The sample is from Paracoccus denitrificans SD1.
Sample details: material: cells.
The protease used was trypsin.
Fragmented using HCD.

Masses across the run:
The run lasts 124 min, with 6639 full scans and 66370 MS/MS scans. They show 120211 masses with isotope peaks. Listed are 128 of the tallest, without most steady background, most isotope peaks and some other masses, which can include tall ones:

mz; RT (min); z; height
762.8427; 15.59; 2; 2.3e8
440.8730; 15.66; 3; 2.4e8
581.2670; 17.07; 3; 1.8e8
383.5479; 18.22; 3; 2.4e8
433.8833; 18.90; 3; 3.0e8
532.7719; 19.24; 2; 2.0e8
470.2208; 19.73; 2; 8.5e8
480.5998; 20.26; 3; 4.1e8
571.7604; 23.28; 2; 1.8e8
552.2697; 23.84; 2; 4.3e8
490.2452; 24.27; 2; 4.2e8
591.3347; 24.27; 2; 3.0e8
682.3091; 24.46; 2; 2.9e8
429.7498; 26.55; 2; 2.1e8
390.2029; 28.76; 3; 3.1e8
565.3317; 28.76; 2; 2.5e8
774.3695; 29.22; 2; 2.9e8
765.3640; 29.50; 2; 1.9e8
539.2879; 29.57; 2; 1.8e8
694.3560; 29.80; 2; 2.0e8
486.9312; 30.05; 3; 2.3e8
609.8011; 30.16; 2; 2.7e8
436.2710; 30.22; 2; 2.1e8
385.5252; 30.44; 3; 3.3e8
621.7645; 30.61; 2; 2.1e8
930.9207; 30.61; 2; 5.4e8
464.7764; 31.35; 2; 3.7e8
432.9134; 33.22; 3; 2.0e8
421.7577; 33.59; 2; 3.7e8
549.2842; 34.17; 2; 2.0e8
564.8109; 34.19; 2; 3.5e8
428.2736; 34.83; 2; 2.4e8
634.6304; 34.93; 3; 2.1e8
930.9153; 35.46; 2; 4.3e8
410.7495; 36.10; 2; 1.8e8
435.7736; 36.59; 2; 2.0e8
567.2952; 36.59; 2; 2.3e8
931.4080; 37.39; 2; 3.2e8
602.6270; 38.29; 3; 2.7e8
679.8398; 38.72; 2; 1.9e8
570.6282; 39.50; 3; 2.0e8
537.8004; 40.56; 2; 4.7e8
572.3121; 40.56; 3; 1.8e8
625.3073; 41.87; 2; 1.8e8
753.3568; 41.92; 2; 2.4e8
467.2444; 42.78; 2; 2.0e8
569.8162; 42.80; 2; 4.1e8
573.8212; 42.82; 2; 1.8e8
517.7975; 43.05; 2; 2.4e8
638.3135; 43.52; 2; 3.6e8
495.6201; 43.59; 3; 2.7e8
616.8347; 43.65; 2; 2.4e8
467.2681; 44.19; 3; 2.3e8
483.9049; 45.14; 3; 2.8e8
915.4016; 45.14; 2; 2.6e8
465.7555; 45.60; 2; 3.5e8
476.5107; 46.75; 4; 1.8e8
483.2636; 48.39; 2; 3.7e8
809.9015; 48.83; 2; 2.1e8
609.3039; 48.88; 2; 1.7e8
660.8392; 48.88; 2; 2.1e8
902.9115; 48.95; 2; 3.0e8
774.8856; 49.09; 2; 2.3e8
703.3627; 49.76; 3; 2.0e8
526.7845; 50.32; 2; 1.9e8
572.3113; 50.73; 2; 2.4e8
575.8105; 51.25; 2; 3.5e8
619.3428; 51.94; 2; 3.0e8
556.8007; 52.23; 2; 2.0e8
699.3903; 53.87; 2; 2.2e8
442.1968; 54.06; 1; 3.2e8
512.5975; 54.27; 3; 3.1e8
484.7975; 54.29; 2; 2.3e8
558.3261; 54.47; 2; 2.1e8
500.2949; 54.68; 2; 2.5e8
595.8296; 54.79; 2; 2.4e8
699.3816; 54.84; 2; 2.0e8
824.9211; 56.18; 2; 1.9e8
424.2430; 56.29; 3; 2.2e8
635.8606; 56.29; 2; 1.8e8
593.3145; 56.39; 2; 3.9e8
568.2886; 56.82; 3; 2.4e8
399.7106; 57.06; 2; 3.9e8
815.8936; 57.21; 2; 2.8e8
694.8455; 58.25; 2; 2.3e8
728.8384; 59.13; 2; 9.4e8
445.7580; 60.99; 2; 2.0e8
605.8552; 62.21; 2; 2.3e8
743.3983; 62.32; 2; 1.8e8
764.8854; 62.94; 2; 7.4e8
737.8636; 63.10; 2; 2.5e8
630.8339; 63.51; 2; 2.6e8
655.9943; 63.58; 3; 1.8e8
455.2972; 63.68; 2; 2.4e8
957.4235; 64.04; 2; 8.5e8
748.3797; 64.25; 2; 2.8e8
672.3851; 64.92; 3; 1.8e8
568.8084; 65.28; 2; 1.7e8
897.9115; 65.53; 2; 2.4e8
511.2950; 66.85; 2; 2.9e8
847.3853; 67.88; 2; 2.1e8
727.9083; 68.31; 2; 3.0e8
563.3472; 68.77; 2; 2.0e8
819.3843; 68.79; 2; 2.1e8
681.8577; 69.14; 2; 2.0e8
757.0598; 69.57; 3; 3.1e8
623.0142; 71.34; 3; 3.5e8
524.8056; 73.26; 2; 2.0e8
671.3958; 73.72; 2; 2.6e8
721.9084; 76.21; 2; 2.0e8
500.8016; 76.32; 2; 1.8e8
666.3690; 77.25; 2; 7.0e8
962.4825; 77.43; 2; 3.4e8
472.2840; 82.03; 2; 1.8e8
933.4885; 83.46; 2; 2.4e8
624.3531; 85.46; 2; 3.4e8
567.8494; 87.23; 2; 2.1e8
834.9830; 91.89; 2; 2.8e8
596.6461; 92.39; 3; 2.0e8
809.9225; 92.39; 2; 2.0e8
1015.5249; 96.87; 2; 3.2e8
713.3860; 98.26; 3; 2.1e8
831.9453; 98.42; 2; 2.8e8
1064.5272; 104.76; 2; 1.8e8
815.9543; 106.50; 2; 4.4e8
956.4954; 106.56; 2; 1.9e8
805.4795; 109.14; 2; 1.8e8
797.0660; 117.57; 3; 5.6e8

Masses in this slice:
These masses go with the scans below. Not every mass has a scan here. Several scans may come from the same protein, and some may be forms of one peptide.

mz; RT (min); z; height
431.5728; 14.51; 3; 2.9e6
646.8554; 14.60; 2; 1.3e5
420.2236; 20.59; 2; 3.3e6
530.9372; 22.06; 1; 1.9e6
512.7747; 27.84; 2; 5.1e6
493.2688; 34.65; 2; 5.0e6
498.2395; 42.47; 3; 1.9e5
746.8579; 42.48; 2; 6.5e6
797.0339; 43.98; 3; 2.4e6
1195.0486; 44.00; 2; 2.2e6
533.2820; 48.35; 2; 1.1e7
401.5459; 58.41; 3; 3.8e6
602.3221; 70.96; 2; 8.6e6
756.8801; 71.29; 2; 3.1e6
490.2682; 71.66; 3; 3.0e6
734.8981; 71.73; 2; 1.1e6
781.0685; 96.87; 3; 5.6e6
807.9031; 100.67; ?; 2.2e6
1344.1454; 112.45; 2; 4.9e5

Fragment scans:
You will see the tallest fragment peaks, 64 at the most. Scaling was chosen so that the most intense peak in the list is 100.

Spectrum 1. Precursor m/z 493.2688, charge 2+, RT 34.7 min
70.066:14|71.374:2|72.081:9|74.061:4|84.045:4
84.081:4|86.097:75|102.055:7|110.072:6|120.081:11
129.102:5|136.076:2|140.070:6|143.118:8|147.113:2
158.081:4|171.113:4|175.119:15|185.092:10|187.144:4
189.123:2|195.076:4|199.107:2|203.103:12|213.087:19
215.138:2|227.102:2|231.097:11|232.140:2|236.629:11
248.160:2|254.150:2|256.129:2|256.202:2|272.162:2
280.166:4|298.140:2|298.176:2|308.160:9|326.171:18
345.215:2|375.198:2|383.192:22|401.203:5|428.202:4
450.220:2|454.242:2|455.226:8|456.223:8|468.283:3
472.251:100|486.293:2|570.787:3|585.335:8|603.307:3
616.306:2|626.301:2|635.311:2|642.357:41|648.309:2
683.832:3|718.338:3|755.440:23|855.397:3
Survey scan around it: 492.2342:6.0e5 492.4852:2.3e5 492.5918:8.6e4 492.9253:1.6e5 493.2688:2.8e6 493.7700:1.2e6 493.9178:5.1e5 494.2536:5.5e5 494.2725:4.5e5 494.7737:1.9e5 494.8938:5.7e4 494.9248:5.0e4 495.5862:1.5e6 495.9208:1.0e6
Possible peptides:
  ETLGIPAER (firm, 99%)
Peak assignments: 70.07: Imm-P | 74.06: Imm-T | 84.05: Imm-E-H2O | 86.10: Imm-L/I | 102.06: a1 | 143.12: internal LG-CO | 171.11: internal LG | 175.12: y1 | 187.14: internal TL-CO | 203.10: a2 | 213.09: b2-H2O | 215.14: internal TL | 231.10: b2 | 236.63: y4²⁺ | 254.15: internal TLG-H2O | 272.16: internal TLG | 298.14: internal PAE | 326.17: b3-H2O | 375.20: y3 | 383.19: b4-H2O | 401.20: b4 | 454.24: y4-H2O | 455.23: y4-NH3 | 472.25: y4 | 585.34: y5 | 642.36: y6 | 755.44: y7

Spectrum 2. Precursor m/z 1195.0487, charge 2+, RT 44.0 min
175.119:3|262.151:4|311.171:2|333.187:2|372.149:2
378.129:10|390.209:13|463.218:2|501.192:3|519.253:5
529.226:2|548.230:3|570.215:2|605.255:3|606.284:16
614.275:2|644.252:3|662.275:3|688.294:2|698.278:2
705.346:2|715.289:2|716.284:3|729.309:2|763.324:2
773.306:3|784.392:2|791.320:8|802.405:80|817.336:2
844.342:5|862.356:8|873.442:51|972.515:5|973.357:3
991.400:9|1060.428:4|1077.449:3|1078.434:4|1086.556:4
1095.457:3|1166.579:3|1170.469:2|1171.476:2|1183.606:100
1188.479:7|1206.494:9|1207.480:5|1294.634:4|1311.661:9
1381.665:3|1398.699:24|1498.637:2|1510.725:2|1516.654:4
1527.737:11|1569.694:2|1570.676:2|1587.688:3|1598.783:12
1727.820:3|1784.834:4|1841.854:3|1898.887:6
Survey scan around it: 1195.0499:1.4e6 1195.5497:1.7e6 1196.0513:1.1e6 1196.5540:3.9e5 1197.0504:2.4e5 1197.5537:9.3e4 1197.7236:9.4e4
Possible peptides:
  FDDLGGGEAESQPNVAPVSEGASR (firm, 99%)
Peak assignments: 175.12: y1 | 262.15: y2 | 311.17: internal PNV | 333.19: y3 | 378.13: b3 | 390.21: y4 | 519.25: y5 | 548.23: b5 | 605.26: b6 | 606.28: y6 | 662.28: b7 | 705.35: y7 | 763.32: a8 | 773.31: b8-H2O | 784.39: y8-H2O | 791.32: b8 | 802.41: y8 | 844.34: b9-H2O | 862.36: b9 | 873.44: y9 | 972.52: y10 | 991.40: b10 | 1060.43: b11-H2O | 1078.43: b11 | 1086.56: y11 | 1166.58: y12-NH3 | 1183.61: y12 | 1188.48: b12-H2O | 1206.49: b12 | 1294.63: y13-NH3 | 1311.66: y13 | 1381.67: y14-NH3 | 1398.70: y14 | 1498.64: b15-H2O | 1510.73: y15-NH3 | 1516.65: b15 | 1527.74: y15 | 1569.69: b16-H2O | 1570.68: b16-NH3 | 1587.69: b16 | 1598.78: y16 | 1727.82: y17 | 1784.83: y18 | 1841.85: y19 | 1898.89: y20

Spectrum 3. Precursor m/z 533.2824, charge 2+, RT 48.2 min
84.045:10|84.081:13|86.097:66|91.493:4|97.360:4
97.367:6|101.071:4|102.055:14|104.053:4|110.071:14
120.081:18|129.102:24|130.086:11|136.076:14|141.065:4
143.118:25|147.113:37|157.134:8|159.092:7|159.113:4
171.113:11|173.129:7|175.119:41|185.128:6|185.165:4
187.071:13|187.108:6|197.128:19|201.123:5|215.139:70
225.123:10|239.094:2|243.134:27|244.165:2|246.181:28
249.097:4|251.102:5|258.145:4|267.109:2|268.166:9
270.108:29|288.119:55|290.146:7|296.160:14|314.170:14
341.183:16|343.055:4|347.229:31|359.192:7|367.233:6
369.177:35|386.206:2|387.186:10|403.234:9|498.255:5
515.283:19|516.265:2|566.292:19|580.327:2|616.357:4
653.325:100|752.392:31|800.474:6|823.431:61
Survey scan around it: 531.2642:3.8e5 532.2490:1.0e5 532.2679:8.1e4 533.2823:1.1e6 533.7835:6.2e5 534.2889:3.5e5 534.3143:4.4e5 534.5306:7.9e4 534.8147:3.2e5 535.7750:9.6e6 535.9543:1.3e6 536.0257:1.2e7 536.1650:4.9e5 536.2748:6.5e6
Possible peptides:
  ELAVSYLDR (firm, 99%)
Peak assignments: 84.05: Imm-E-H2O | 86.10: Imm-L/I | 102.06: a1 | 136.08: Imm-Y | 143.12: internal AV-CO | 157.13: internal LA-CO | 159.11: internal VS-CO | 171.11: internal AV | 175.12: y1 | 185.13: internal LA | 187.11: internal VS | 215.14: a2 | 225.12: b2-H2O | 243.13: b2 | 251.10: internal SY | 258.15: internal AVS | 290.15: y2 | 296.16: b3-H2O | 314.17: b3 | 386.21: y3-NH3 | 403.23: y3 | 566.29: y4 | 653.33: y5 | 752.39: y6 | 823.43: y7

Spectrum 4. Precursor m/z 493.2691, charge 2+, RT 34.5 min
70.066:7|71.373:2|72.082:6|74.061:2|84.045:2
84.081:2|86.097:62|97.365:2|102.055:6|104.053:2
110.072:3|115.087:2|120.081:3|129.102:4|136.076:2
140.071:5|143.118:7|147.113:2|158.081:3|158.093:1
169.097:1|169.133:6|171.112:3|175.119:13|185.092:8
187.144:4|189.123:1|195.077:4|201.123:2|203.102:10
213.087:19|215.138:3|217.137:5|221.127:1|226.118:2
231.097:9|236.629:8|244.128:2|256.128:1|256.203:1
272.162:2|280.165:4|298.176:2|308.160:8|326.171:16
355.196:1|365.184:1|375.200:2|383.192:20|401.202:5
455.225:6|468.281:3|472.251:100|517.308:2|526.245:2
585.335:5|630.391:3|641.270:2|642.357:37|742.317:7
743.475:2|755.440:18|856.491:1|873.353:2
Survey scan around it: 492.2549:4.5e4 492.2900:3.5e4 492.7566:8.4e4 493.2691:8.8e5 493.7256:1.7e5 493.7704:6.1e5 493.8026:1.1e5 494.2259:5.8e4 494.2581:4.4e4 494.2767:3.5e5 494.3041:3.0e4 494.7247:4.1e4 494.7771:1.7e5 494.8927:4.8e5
Same precursor as scan 1 and at about the same time. Shared peaks include scan 1's b4, y1, y3, y4, y4²⁺, y5, y6 and y7.
Possible peptides:
  ETLGIPAER (firm, 99%)
Peak assignments: 70.07: Imm-P | 74.06: Imm-T | 84.05: Imm-E-H2O | 86.10: Imm-L/I | 102.06: a1 | 143.12: internal LG-CO | 158.09: y1-NH3 | 169.10: internal PA | 171.11: internal LG | 175.12: y1 | 187.14: internal TL-CO | 203.10: a2 | 213.09: b2-H2O | 215.14: internal TL | 231.10: b2 | 236.63: y4²⁺ | 272.16: internal TLG | 326.17: b3-H2O | 375.20: y3 | 383.19: b4-H2O | 401.20: b4 | 455.23: y4-NH3 | 472.25: y4 | 585.34: y5 | 642.36: y6 | 755.44: y7 | 856.49: y8

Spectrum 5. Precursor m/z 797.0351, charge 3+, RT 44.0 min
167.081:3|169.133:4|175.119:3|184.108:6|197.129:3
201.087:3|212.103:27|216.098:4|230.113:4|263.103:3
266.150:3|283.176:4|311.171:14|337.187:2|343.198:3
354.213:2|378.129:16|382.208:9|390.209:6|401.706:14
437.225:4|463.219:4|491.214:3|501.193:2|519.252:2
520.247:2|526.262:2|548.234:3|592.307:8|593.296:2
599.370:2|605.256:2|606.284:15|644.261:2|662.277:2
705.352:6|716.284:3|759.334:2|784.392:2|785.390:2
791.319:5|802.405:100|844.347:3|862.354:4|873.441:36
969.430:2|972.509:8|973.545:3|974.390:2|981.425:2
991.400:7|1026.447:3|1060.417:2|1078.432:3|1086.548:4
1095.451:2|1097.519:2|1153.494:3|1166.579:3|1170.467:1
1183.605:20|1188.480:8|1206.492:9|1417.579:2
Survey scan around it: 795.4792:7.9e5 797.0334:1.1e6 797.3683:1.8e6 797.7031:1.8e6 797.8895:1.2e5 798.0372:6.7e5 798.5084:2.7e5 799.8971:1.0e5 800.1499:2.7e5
Same neutral mass as scan 2, at another charge and at about the same time. Recurring here: that scan's y5, y6, y7, y8, y9, y10, y11 and y12.
Possible peptides:
  FDDLGGGEAESQPNVAPVSEGASR (firm, 99%)
Peak assignments: 169.13: internal PV-CO | 175.12: y1 | 184.11: internal PN-CO | 197.13: internal PV | 201.09: internal EA | 212.10: internal PN | 216.10: internal SQ | 263.10: b2 | 311.17: internal PNV | 378.13: b3 | 382.21: internal PNVA | 390.21: y4 | 401.71: y8²⁺ | 437.23: y9²⁺ | 463.22: a4 | 491.21: b4 | 519.25: y5 | 548.23: b5 | 592.31: y12²⁺ | 605.26: b6 | 606.28: y6 | 644.26: b7-H2O | 662.28: b7 | 705.35: y7 | 784.39: y8-H2O | 791.32: b8 | 802.41: y8 | 844.35: b9-H2O | 862.35: b9 | 873.44: y9 | 972.51: y10 | 991.40: b10 | 1060.42: b11-H2O | 1078.43: b11 | 1086.55: y11 | 1166.58: y12-NH3 | 1183.61: y12 | 1188.48: b12-H2O | 1206.49: b12 | 1417.58: b14

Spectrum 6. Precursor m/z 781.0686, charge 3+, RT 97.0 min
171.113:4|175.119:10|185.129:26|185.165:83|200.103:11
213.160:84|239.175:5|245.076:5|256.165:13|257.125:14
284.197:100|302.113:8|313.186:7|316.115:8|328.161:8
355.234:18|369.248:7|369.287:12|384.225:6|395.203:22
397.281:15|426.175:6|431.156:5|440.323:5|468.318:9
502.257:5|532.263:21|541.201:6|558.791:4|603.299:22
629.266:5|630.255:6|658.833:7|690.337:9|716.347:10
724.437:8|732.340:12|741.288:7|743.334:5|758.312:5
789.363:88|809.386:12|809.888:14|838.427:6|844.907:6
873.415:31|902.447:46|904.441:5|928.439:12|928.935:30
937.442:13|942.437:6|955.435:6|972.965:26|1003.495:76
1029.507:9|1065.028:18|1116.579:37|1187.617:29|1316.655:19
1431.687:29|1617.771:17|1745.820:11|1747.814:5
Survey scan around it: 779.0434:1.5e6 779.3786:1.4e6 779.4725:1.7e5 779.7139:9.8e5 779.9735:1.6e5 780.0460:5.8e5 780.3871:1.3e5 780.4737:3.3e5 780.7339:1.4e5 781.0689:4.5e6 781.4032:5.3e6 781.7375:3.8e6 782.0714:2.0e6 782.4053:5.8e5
Possible peptides:
  LVALAQGAWDEALTLGEAHGYR (firm, 99%)
Peak assignments: 171.11: internal VA | 175.12: y1 | 185.13: internal AL | 185.17: a2 | 200.10: internal AQ | 213.16: b2 | 245.08: internal DE | 256.17: internal ALA | 257.13: internal AQG | 284.20: b3 | 302.11: internal WD | 313.19: internal LAQ | 316.12: internal DEA | 328.16: internal AQGA | 355.23: internal VALA | 369.29: a4 | 384.23: internal ALAQ | 395.20: y3 | 397.28: b4 | 431.16: internal WDE | 440.32: a5 | 468.32: b5 | 532.26: y4 | 558.79: y10²⁺ | 603.30: y5 | 658.83: y12²⁺ | 716.35: y13²⁺ | 724.44: b8 | 732.34: y6 | 789.36: y7 | 809.39: y14²⁺ | 809.89: y14²⁺ 13C | 844.91: y15²⁺ | 873.42: y16²⁺ | 902.45: y8 | 928.44: y17-H2O²⁺ | 928.94: y17-NH3²⁺ | 937.44: y17²⁺ | 972.97: y18²⁺ | 1003.50: y9 | 1029.51: y19²⁺ | 1065.03: y20²⁺ | 1116.58: y10 | 1187.62: y11 | 1316.66: y12 | 1431.69: y13 | 1617.77: y14 | 1745.82: y16

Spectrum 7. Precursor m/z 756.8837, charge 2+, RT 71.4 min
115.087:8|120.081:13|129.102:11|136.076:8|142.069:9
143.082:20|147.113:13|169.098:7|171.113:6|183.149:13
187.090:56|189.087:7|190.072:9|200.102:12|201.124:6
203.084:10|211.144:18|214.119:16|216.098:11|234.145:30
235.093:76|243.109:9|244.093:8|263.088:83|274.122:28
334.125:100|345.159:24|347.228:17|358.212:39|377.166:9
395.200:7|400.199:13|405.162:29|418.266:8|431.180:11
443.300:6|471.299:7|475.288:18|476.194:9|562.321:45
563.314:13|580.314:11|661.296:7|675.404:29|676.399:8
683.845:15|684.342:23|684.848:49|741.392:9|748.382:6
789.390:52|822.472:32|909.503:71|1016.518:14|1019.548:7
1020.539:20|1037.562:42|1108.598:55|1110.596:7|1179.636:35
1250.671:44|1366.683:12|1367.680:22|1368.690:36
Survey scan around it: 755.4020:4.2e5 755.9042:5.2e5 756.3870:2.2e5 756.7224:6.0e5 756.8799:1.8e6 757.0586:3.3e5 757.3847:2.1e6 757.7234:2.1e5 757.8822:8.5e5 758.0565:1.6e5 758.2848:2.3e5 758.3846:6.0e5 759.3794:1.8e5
Possible peptides:
  MMAAAQSFISGAISK (firm, 99%)
Peak assignments: 115.09: internal AA-CO | 120.08: Imm-F | 129.10: y1-H2O | 143.08: internal AA | 147.11: y1 | 200.10: internal AQ | 201.12: internal IS | 203.08: internal MA | 214.12: internal AAA | 216.10: internal QS | 234.15: y2 | 235.09: a2 | 263.09: b2 | 274.12: internal MAA | 334.13: b3 | 345.16: internal MAAA | 347.23: y3 | 377.17: a4 | 405.16: b4 | 418.27: y4 | 475.29: y5 | 476.19: b5 | 562.32: y6 | 675.40: y7 | 822.47: y8 | 909.50: y9 | 1019.55: y10-H2O | 1020.54: y10-NH3 | 1037.56: y10 | 1108.60: y11 | 1179.64: y12 | 1250.67: y13

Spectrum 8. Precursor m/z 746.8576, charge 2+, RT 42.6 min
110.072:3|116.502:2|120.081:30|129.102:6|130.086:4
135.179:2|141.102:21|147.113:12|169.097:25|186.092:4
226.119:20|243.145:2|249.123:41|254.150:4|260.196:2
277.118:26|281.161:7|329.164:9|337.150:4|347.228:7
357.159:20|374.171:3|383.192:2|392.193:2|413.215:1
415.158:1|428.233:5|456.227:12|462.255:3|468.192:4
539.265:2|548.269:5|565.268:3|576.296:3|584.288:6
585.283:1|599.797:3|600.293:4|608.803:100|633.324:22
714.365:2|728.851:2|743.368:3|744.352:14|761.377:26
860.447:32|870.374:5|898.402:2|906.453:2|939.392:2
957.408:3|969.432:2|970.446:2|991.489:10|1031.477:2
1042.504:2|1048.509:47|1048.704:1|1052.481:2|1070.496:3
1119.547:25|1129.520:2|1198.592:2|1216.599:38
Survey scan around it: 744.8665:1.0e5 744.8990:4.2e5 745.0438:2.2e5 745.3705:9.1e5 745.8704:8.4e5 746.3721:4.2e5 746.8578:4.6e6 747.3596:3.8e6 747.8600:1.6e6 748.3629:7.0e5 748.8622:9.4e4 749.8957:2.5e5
Possible peptides:
  FEPAGMVQGNDSIK (firm, 99%)
Peak assignments: 120.08: Imm-F | 129.10: y1-H2O | 130.09: y1-NH3 | 141.10: internal PA-CO | 147.11: y1 | 169.10: internal PA | 226.12: internal PAG | 249.12: a2 | 260.20: y2 | 277.12: b2 | 347.23: y3 | 357.16: internal PAGM | 374.17: b3 | 415.16: internal QGND | 456.23: internal PAGMV | 462.26: y4 | 576.30: y5 | 584.29: internal PAGMVQ | 599.80: y12-H2O²⁺ | 600.29: y12-NH3²⁺ | 608.80: y12²⁺ | 633.32: y6 | 743.37: y7-H2O | 744.35: y7-NH3 | 761.38: y7 | 860.45: y8 | 991.49: y9 | 1048.51: y10 | 1119.55: y11 | 1198.59: y12-H2O | 1216.60: y12

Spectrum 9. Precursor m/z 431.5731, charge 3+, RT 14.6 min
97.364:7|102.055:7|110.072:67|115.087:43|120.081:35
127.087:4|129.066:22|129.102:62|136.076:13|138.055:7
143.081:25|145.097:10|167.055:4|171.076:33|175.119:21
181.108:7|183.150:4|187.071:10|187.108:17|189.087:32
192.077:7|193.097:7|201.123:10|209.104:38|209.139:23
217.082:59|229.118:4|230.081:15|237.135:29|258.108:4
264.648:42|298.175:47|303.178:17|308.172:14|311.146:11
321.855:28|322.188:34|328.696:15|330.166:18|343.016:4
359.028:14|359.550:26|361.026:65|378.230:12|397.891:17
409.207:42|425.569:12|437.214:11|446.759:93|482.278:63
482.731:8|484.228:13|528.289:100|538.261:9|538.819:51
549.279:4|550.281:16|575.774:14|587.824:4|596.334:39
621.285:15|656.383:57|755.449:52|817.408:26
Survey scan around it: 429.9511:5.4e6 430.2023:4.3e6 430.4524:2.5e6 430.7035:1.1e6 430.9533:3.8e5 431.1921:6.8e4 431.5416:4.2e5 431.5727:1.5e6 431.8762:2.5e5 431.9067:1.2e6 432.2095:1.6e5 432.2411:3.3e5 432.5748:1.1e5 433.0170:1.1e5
Possible peptides:
  TDLAHVKPQGAR (firm, 99%)
Peak assignments: 110.07: Imm-H | 129.07: internal GA | 175.12: y1 | 181.11: internal AH-CO | 189.09: a2 | 201.12: internal DL-CO | 209.10: internal AH | 209.14: internal HV-CO | 217.08: b2 | 229.12: internal DL | 237.14: internal HV | 264.65: y5²⁺ | 303.18: y3 | 308.17: internal AHV | 321.86: y9³⁺ | 322.19: internal LAH | 328.70: y6²⁺ | 330.17: b3 | 359.55: y10³⁺ | 378.23: y7²⁺ | 397.89: y11³⁺ | 425.57: p-H2O³⁺ | 437.21: internal DLAH | 446.76: y8²⁺ | 482.28: y9²⁺ | 528.29: y5 | 538.26: b5 | 538.82: y10²⁺ | 587.82: y11-NH3²⁺ | 596.33: y11²⁺ | 656.38: y6 | 755.45: y7

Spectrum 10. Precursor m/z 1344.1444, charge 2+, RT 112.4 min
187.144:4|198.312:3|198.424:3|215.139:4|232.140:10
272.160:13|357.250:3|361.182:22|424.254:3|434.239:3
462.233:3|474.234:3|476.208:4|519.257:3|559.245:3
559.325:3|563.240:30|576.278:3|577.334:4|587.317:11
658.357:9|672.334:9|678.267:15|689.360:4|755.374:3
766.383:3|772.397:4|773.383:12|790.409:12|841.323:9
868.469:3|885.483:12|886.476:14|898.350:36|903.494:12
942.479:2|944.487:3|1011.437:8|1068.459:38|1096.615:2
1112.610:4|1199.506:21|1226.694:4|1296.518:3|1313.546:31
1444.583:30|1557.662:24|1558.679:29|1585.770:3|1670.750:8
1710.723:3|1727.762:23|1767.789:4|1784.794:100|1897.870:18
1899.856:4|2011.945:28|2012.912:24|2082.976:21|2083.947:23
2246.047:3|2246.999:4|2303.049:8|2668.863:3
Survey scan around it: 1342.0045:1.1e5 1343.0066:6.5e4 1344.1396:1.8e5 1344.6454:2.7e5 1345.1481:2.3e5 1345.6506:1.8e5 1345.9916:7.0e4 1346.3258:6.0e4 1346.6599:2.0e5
Possible peptides:
  TLGLGYANIGGLLMNMGLGYDSDEGR (firm, 99%)
Peak assignments: 187.14: a2 | 215.14: b2 | 232.14: y2 | 272.16: b3 | 361.18: y3 | 424.25: b5-H2O | 462.23: internal YANI | 476.21: y4 | 563.24: y5 | 587.32: b6-H2O | 658.36: b7-H2O | 678.27: y6 | 772.40: b8-H2O | 773.38: b8-NH3 | 790.41: b8 | 841.32: y7 | 885.48: b9-H2O | 886.48: b9-NH3 | 898.35: y8 | 903.49: b9 | 1011.44: y9 | 1068.46: y10 | 1112.61: b12-H2O | 1199.51: y11 | 1226.69: b13-NH3 | 1296.52: y12-NH3 | 1313.55: y12 | 1444.58: y13 | 1557.66: y14 | 1670.75: y15 | 1710.72: y16-NH3 | 1727.76: y16 | 1767.79: y17-NH3 | 1784.79: y17 | 1897.87: y18 | 2011.95: y19 | 2082.98: y20 | 2246.05: y21 | 2303.05: y22

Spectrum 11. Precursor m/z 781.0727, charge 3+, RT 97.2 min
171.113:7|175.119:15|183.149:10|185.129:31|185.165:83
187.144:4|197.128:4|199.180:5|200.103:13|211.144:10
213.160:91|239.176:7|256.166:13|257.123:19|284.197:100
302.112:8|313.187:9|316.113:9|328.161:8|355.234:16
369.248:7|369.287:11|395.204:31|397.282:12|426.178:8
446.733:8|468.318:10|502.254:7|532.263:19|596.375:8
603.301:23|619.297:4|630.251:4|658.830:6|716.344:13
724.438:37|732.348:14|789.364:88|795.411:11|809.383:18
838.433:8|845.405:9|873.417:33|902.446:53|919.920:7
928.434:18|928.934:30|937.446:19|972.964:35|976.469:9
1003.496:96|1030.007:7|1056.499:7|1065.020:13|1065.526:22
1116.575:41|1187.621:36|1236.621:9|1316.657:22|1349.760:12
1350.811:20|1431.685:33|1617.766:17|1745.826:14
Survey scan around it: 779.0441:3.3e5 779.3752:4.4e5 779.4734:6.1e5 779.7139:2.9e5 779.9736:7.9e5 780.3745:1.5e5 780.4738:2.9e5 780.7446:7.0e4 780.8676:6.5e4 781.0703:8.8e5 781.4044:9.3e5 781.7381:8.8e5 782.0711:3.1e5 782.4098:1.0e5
The same precursor as scan 6 and at about the same time. Recurring here: that scan's y13²⁺, y14, y14²⁺, y16, y16²⁺, y17²⁺, y18²⁺ and y20²⁺.
Possible peptides:
  LVALAQGAWDEALTLGEAHGYR (firm, 99%)
Peak assignments: 171.11: internal VA | 175.12: y1 | 185.13: internal AL | 185.17: a2 | 200.10: internal AQ | 213.16: b2 | 256.17: internal ALA | 257.12: internal AQG | 284.20: b3 | 302.11: internal WD | 313.19: internal LAQ | 316.11: internal DEA | 328.16: internal AQGA | 355.23: internal VALA | 369.29: a4 | 395.20: y3 | 397.28: b4 | 468.32: b5 | 502.25: y9²⁺ | 532.26: y4 | 596.38: b6 | 603.30: y5 | 658.83: y12²⁺ | 716.34: y13²⁺ | 724.44: b8 | 732.35: y6 | 789.36: y7 | 809.38: y14²⁺ | 873.42: y16²⁺ | 902.45: y8 | 928.43: y17-H2O²⁺ | 928.93: y17-NH3²⁺ | 937.45: y17²⁺ | 972.96: y18²⁺ | 1003.50: y9 | 1056.50: y20-NH3²⁺ | 1065.02: y20²⁺ | 1065.53: y20²⁺ 13C | 1116.58: y10 | 1187.62: y11 | 1316.66: y12 | 1431.69: y13 | 1617.77: y14 | 1745.83: y16

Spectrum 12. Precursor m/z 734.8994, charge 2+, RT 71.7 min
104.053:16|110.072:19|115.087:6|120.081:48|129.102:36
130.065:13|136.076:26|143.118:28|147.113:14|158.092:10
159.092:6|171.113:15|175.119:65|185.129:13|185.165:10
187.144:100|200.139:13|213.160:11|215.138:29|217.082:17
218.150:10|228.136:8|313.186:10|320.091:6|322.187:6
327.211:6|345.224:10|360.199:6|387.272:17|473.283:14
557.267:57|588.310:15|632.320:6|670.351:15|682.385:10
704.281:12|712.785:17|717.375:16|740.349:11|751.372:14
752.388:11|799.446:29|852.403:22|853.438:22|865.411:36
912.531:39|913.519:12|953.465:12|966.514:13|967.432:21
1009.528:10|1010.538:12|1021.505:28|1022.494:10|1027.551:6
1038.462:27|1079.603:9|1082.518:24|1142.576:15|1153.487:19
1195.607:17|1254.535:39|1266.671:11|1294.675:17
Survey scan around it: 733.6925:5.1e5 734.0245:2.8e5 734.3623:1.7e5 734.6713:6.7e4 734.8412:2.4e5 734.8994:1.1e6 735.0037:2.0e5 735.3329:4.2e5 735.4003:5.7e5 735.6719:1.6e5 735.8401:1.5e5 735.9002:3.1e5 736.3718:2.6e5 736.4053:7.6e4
Possible peptides:
  AVRDDLPWELVR (firm, 99%)
Peak assignments: 143.12: a2 | 158.09: y1-NH3 | 159.09: Imm-W | 171.11: b2 | 175.12: y1 | 327.21: b3 | 387.27: y3 | 557.27: b5 | 670.35: b6 | 799.45: y6 | 912.53: y7 | 953.47: b8 | 1009.53: y8-H2O | 1010.54: y8-NH3 | 1027.55: y8 | 1082.52: b9 | 1142.58: y9 | 1195.61: b10 | 1294.68: b11
Probable second peptide in the scan: TITDADGYYFFR (2+), giving 215.14: b2 | 322.19: y2 | 632.32: y4 | 852.40: y6 | 967.43: y7 | 1038.46: y8 | 1153.49: y9 | 1254.54: y10

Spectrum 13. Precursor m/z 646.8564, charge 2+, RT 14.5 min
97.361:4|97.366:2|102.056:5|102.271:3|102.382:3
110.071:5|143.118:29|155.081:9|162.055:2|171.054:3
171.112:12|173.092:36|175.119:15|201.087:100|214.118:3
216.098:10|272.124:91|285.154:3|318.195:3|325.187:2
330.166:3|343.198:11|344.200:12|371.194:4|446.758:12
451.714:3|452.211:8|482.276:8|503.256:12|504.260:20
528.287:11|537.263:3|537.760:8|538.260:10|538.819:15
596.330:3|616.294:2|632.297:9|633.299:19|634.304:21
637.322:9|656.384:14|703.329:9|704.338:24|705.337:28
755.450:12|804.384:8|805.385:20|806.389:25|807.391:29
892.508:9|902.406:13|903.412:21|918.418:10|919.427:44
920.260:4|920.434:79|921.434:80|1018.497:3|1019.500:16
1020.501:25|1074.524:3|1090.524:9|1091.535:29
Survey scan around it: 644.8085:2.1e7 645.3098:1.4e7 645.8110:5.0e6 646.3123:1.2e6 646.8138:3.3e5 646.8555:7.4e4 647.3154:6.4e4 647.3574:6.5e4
Same neutral mass as scan 9, at another charge and at about the same time. Recurring here: that scan's y1, y5, y6, y7, y8²⁺, y9²⁺, y10²⁺ and y11²⁺.
Possible peptides:
  TDLAHVKPQGAR (good, 90%)
Peak assignments: 110.07: Imm-H | 175.12: y1 | 330.17: b3 | 446.76: y8²⁺ | 482.28: y9²⁺ | 528.29: y5 | 538.26: b5 | 538.82: y10²⁺ | 596.33: y11²⁺ | 656.38: y6 | 755.45: y7 | 892.51: y8

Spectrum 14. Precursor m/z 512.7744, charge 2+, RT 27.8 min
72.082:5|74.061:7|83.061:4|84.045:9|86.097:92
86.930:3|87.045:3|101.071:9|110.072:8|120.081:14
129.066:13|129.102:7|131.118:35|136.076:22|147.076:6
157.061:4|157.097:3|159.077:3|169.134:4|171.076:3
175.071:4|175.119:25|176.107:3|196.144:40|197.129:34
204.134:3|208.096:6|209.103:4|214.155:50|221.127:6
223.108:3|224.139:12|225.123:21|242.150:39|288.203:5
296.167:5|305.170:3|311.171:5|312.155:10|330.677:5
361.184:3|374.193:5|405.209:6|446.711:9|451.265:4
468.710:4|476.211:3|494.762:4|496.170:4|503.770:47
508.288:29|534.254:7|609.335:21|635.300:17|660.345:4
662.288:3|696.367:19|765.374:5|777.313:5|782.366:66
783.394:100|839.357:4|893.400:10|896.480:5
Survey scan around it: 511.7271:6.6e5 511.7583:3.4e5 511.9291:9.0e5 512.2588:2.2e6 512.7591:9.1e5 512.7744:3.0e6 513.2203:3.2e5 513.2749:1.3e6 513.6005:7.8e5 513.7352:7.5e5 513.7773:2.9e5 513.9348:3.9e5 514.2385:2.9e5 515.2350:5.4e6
Possible peptides:
  QISSTGYLR (firm, 99%)
Peak assignments: 74.06: Imm-T | 84.05: Imm-Q-NH3 | 86.10: Imm-L/I | 101.07: a1 | 136.08: Imm-Y | 147.08: internal SS-CO | 157.06: internal SS-H2O | 159.08: internal TG | 175.07: internal SS | 175.12: y1 | 214.16: a2 | 224.14: b2-H2O | 225.12: b2-NH3 | 242.15: b2 | 288.20: y2 | 296.17: y5-H2O²⁺ | 305.17: y5²⁺ | 311.17: b3-H2O | 312.16: b3-NH3 | 451.27: y3 | 503.77: p-H2O²⁺ | 508.29: y4 | 609.34: y5 | 696.37: y6 | 783.39: y7 | 896.48: y8

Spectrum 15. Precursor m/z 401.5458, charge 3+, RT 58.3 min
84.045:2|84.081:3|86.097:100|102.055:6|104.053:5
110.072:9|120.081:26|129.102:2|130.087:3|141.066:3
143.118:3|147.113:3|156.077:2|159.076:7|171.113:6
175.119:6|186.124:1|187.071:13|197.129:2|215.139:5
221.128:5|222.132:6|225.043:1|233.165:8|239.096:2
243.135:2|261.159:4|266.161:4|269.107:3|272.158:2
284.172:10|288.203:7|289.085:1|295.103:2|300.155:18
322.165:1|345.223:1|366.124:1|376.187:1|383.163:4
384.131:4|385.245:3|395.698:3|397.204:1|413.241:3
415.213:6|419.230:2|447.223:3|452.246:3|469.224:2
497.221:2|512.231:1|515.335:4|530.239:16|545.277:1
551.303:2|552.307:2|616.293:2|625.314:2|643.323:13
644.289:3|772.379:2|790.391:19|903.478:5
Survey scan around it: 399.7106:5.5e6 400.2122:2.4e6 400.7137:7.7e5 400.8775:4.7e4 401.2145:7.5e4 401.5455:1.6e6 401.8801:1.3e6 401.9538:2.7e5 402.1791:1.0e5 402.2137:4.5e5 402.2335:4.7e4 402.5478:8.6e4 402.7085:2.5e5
Possible peptides:
  LGEIFIDMHK (firm, 99%)
Peak assignments: 84.05: Imm-E-H2O | 84.08: Imm-K-NH3 | 86.10: Imm-L/I | 102.06: Imm-E | 104.05: Imm-M | 110.07: Imm-H | 120.08: Imm-F | 129.10: y1-H2O | 130.09: y1-NH3 | 143.12: a2 | 147.11: y1 | 159.08: internal GE-CO | 171.11: b2 | 187.07: internal GE | 215.14: internal EI-CO | 233.17: internal IF-CO | 243.14: internal EI | 261.16: internal IF | 266.16: y2-H2O | 269.11: internal MH | 272.16: a3 | 284.17: y2 | 300.16: b3 | 322.17: y5²⁺ | 376.19: internal FID | 384.13: internal DMH | 385.25: a4 | 395.70: y6²⁺ | 397.20: y3-H2O | 413.24: b4 | 415.21: y3 | 447.22: internal GEIF | 452.25: y7²⁺ | 497.22: internal IDMH | 512.23: y4-H2O | 530.24: y4 | 545.28: y9²⁺ | 625.31: y5-H2O | 643.32: y5 | 772.38: y6-H2O | 790.39: y6 | 903.48: y7

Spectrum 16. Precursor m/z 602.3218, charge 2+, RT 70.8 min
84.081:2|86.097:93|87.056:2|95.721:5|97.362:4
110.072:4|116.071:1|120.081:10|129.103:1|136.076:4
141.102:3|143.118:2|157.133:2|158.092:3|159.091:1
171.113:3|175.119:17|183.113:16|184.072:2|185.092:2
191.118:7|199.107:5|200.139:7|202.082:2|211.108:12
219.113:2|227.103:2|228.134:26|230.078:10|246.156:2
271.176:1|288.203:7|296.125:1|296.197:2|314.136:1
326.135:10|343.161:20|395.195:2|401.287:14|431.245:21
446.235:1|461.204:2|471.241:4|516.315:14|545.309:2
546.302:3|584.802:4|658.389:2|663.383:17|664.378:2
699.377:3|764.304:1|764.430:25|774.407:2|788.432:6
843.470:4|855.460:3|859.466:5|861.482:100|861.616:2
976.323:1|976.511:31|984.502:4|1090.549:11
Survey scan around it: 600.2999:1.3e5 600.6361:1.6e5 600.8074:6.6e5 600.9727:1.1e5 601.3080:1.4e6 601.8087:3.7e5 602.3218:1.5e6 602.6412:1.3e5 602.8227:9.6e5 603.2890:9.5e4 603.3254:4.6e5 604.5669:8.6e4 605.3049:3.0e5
Possible peptides:
  LNDPTFDLLR (firm, 99%)
Peak assignments: 86.10: Imm-L/I | 87.06: Imm-N | 120.08: Imm-F | 158.09: y1-NH3 | 171.11: internal PT-CO | 175.12: y1 | 199.11: internal PT | 200.14: a2 | 202.08: internal ND-CO | 211.11: b2-NH3 | 228.13: b2 | 230.08: internal ND | 271.18: y2-NH3 | 288.20: y2 | 296.13: internal DPT-H2O | 314.14: internal DPT | 326.14: b3-NH3 | 343.16: b3 | 401.29: y3 | 431.25: y7²⁺ | 461.20: internal DPTF | 516.32: y4 | 663.38: y5 | 764.43: y6 | 843.47: y7-H2O | 861.48: y7 | 976.51: y8 | 1090.55: y9

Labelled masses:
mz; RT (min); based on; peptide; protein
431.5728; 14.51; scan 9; TDLAHVKPQGAR; Vitamin B12-dependent ribonucleotide reductase (A1B1U1)
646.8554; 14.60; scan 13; TDLAHVKPQGAR; Vitamin B12-dependent ribonucleotide reductase (A1B1U1)
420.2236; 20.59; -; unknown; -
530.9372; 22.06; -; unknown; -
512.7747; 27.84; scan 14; QISSTGYLR; Vitamin B12-dependent ribonucleotide reductase (A1B1U1)
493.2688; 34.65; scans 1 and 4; ETLGIPAER; Vitamin B12-dependent ribonucleotide reductase (A1B1U1)
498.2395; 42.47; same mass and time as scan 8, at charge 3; FEPAGMVQGNDSIK; Vitamin B12-dependent ribonucleotide reductase (A1B1U1)
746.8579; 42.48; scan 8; FEPAGMVQGNDSIK; Vitamin B12-dependent ribonucleotide reductase (A1B1U1)
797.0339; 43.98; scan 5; FDDLGGGEAESQPNVAPVSEGASR; Vitamin B12-dependent ribonucleotide reductase (A1B1U1)
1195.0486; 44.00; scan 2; FDDLGGGEAESQPNVAPVSEGASR; Vitamin B12-dependent ribonucleotide reductase (A1B1U1)
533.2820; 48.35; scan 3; ELAVSYLDR; Vitamin B12-dependent ribonucleotide reductase (A1B1U1)
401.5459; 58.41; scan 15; LGEIFIDMHK; Vitamin B12-dependent ribonucleotide reductase (A1B1U1)
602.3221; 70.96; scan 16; LNDPTFDLLR; Vitamin B12-dependent ribonucleotide reductase (A1B1U1)
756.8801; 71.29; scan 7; MMAAAQSFISGAISK; Vitamin B12-dependent ribonucleotide reductase (A1B1U1)
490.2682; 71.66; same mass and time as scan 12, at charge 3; AVRDDLPWELVR; Vitamin B12-dependent ribonucleotide reductase (A1B1U1)
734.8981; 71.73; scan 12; AVRDDLPWELVR; Vitamin B12-dependent ribonucleotide reductase (A1B1U1)
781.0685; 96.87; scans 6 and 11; LVALAQGAWDEALTLGEAHGYR; Vitamin B12-dependent ribonucleotide reductase (A1B1U1)
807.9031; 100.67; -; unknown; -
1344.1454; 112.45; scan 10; TLGLGYANIGGLLMNMGLGYDSDEGR; Vitamin B12-dependent ribonucleotide reductase (A1B1U1)

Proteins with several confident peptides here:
- Scans 1, 2, 3, 4, 5, 6, 7, 8, 9, 10, 11, 12, 13, 14, 15 and 16: 12 peptides of Vitamin B12-dependent ribonucleotide reductase (Pden_1384, A1B1U1). These scans cover residues 410-421, 542-567, 642-663, 789-807, 865-879, 998-1007, 1045-1058, 1070-1114 and 1121-1129 of its 1205 residues.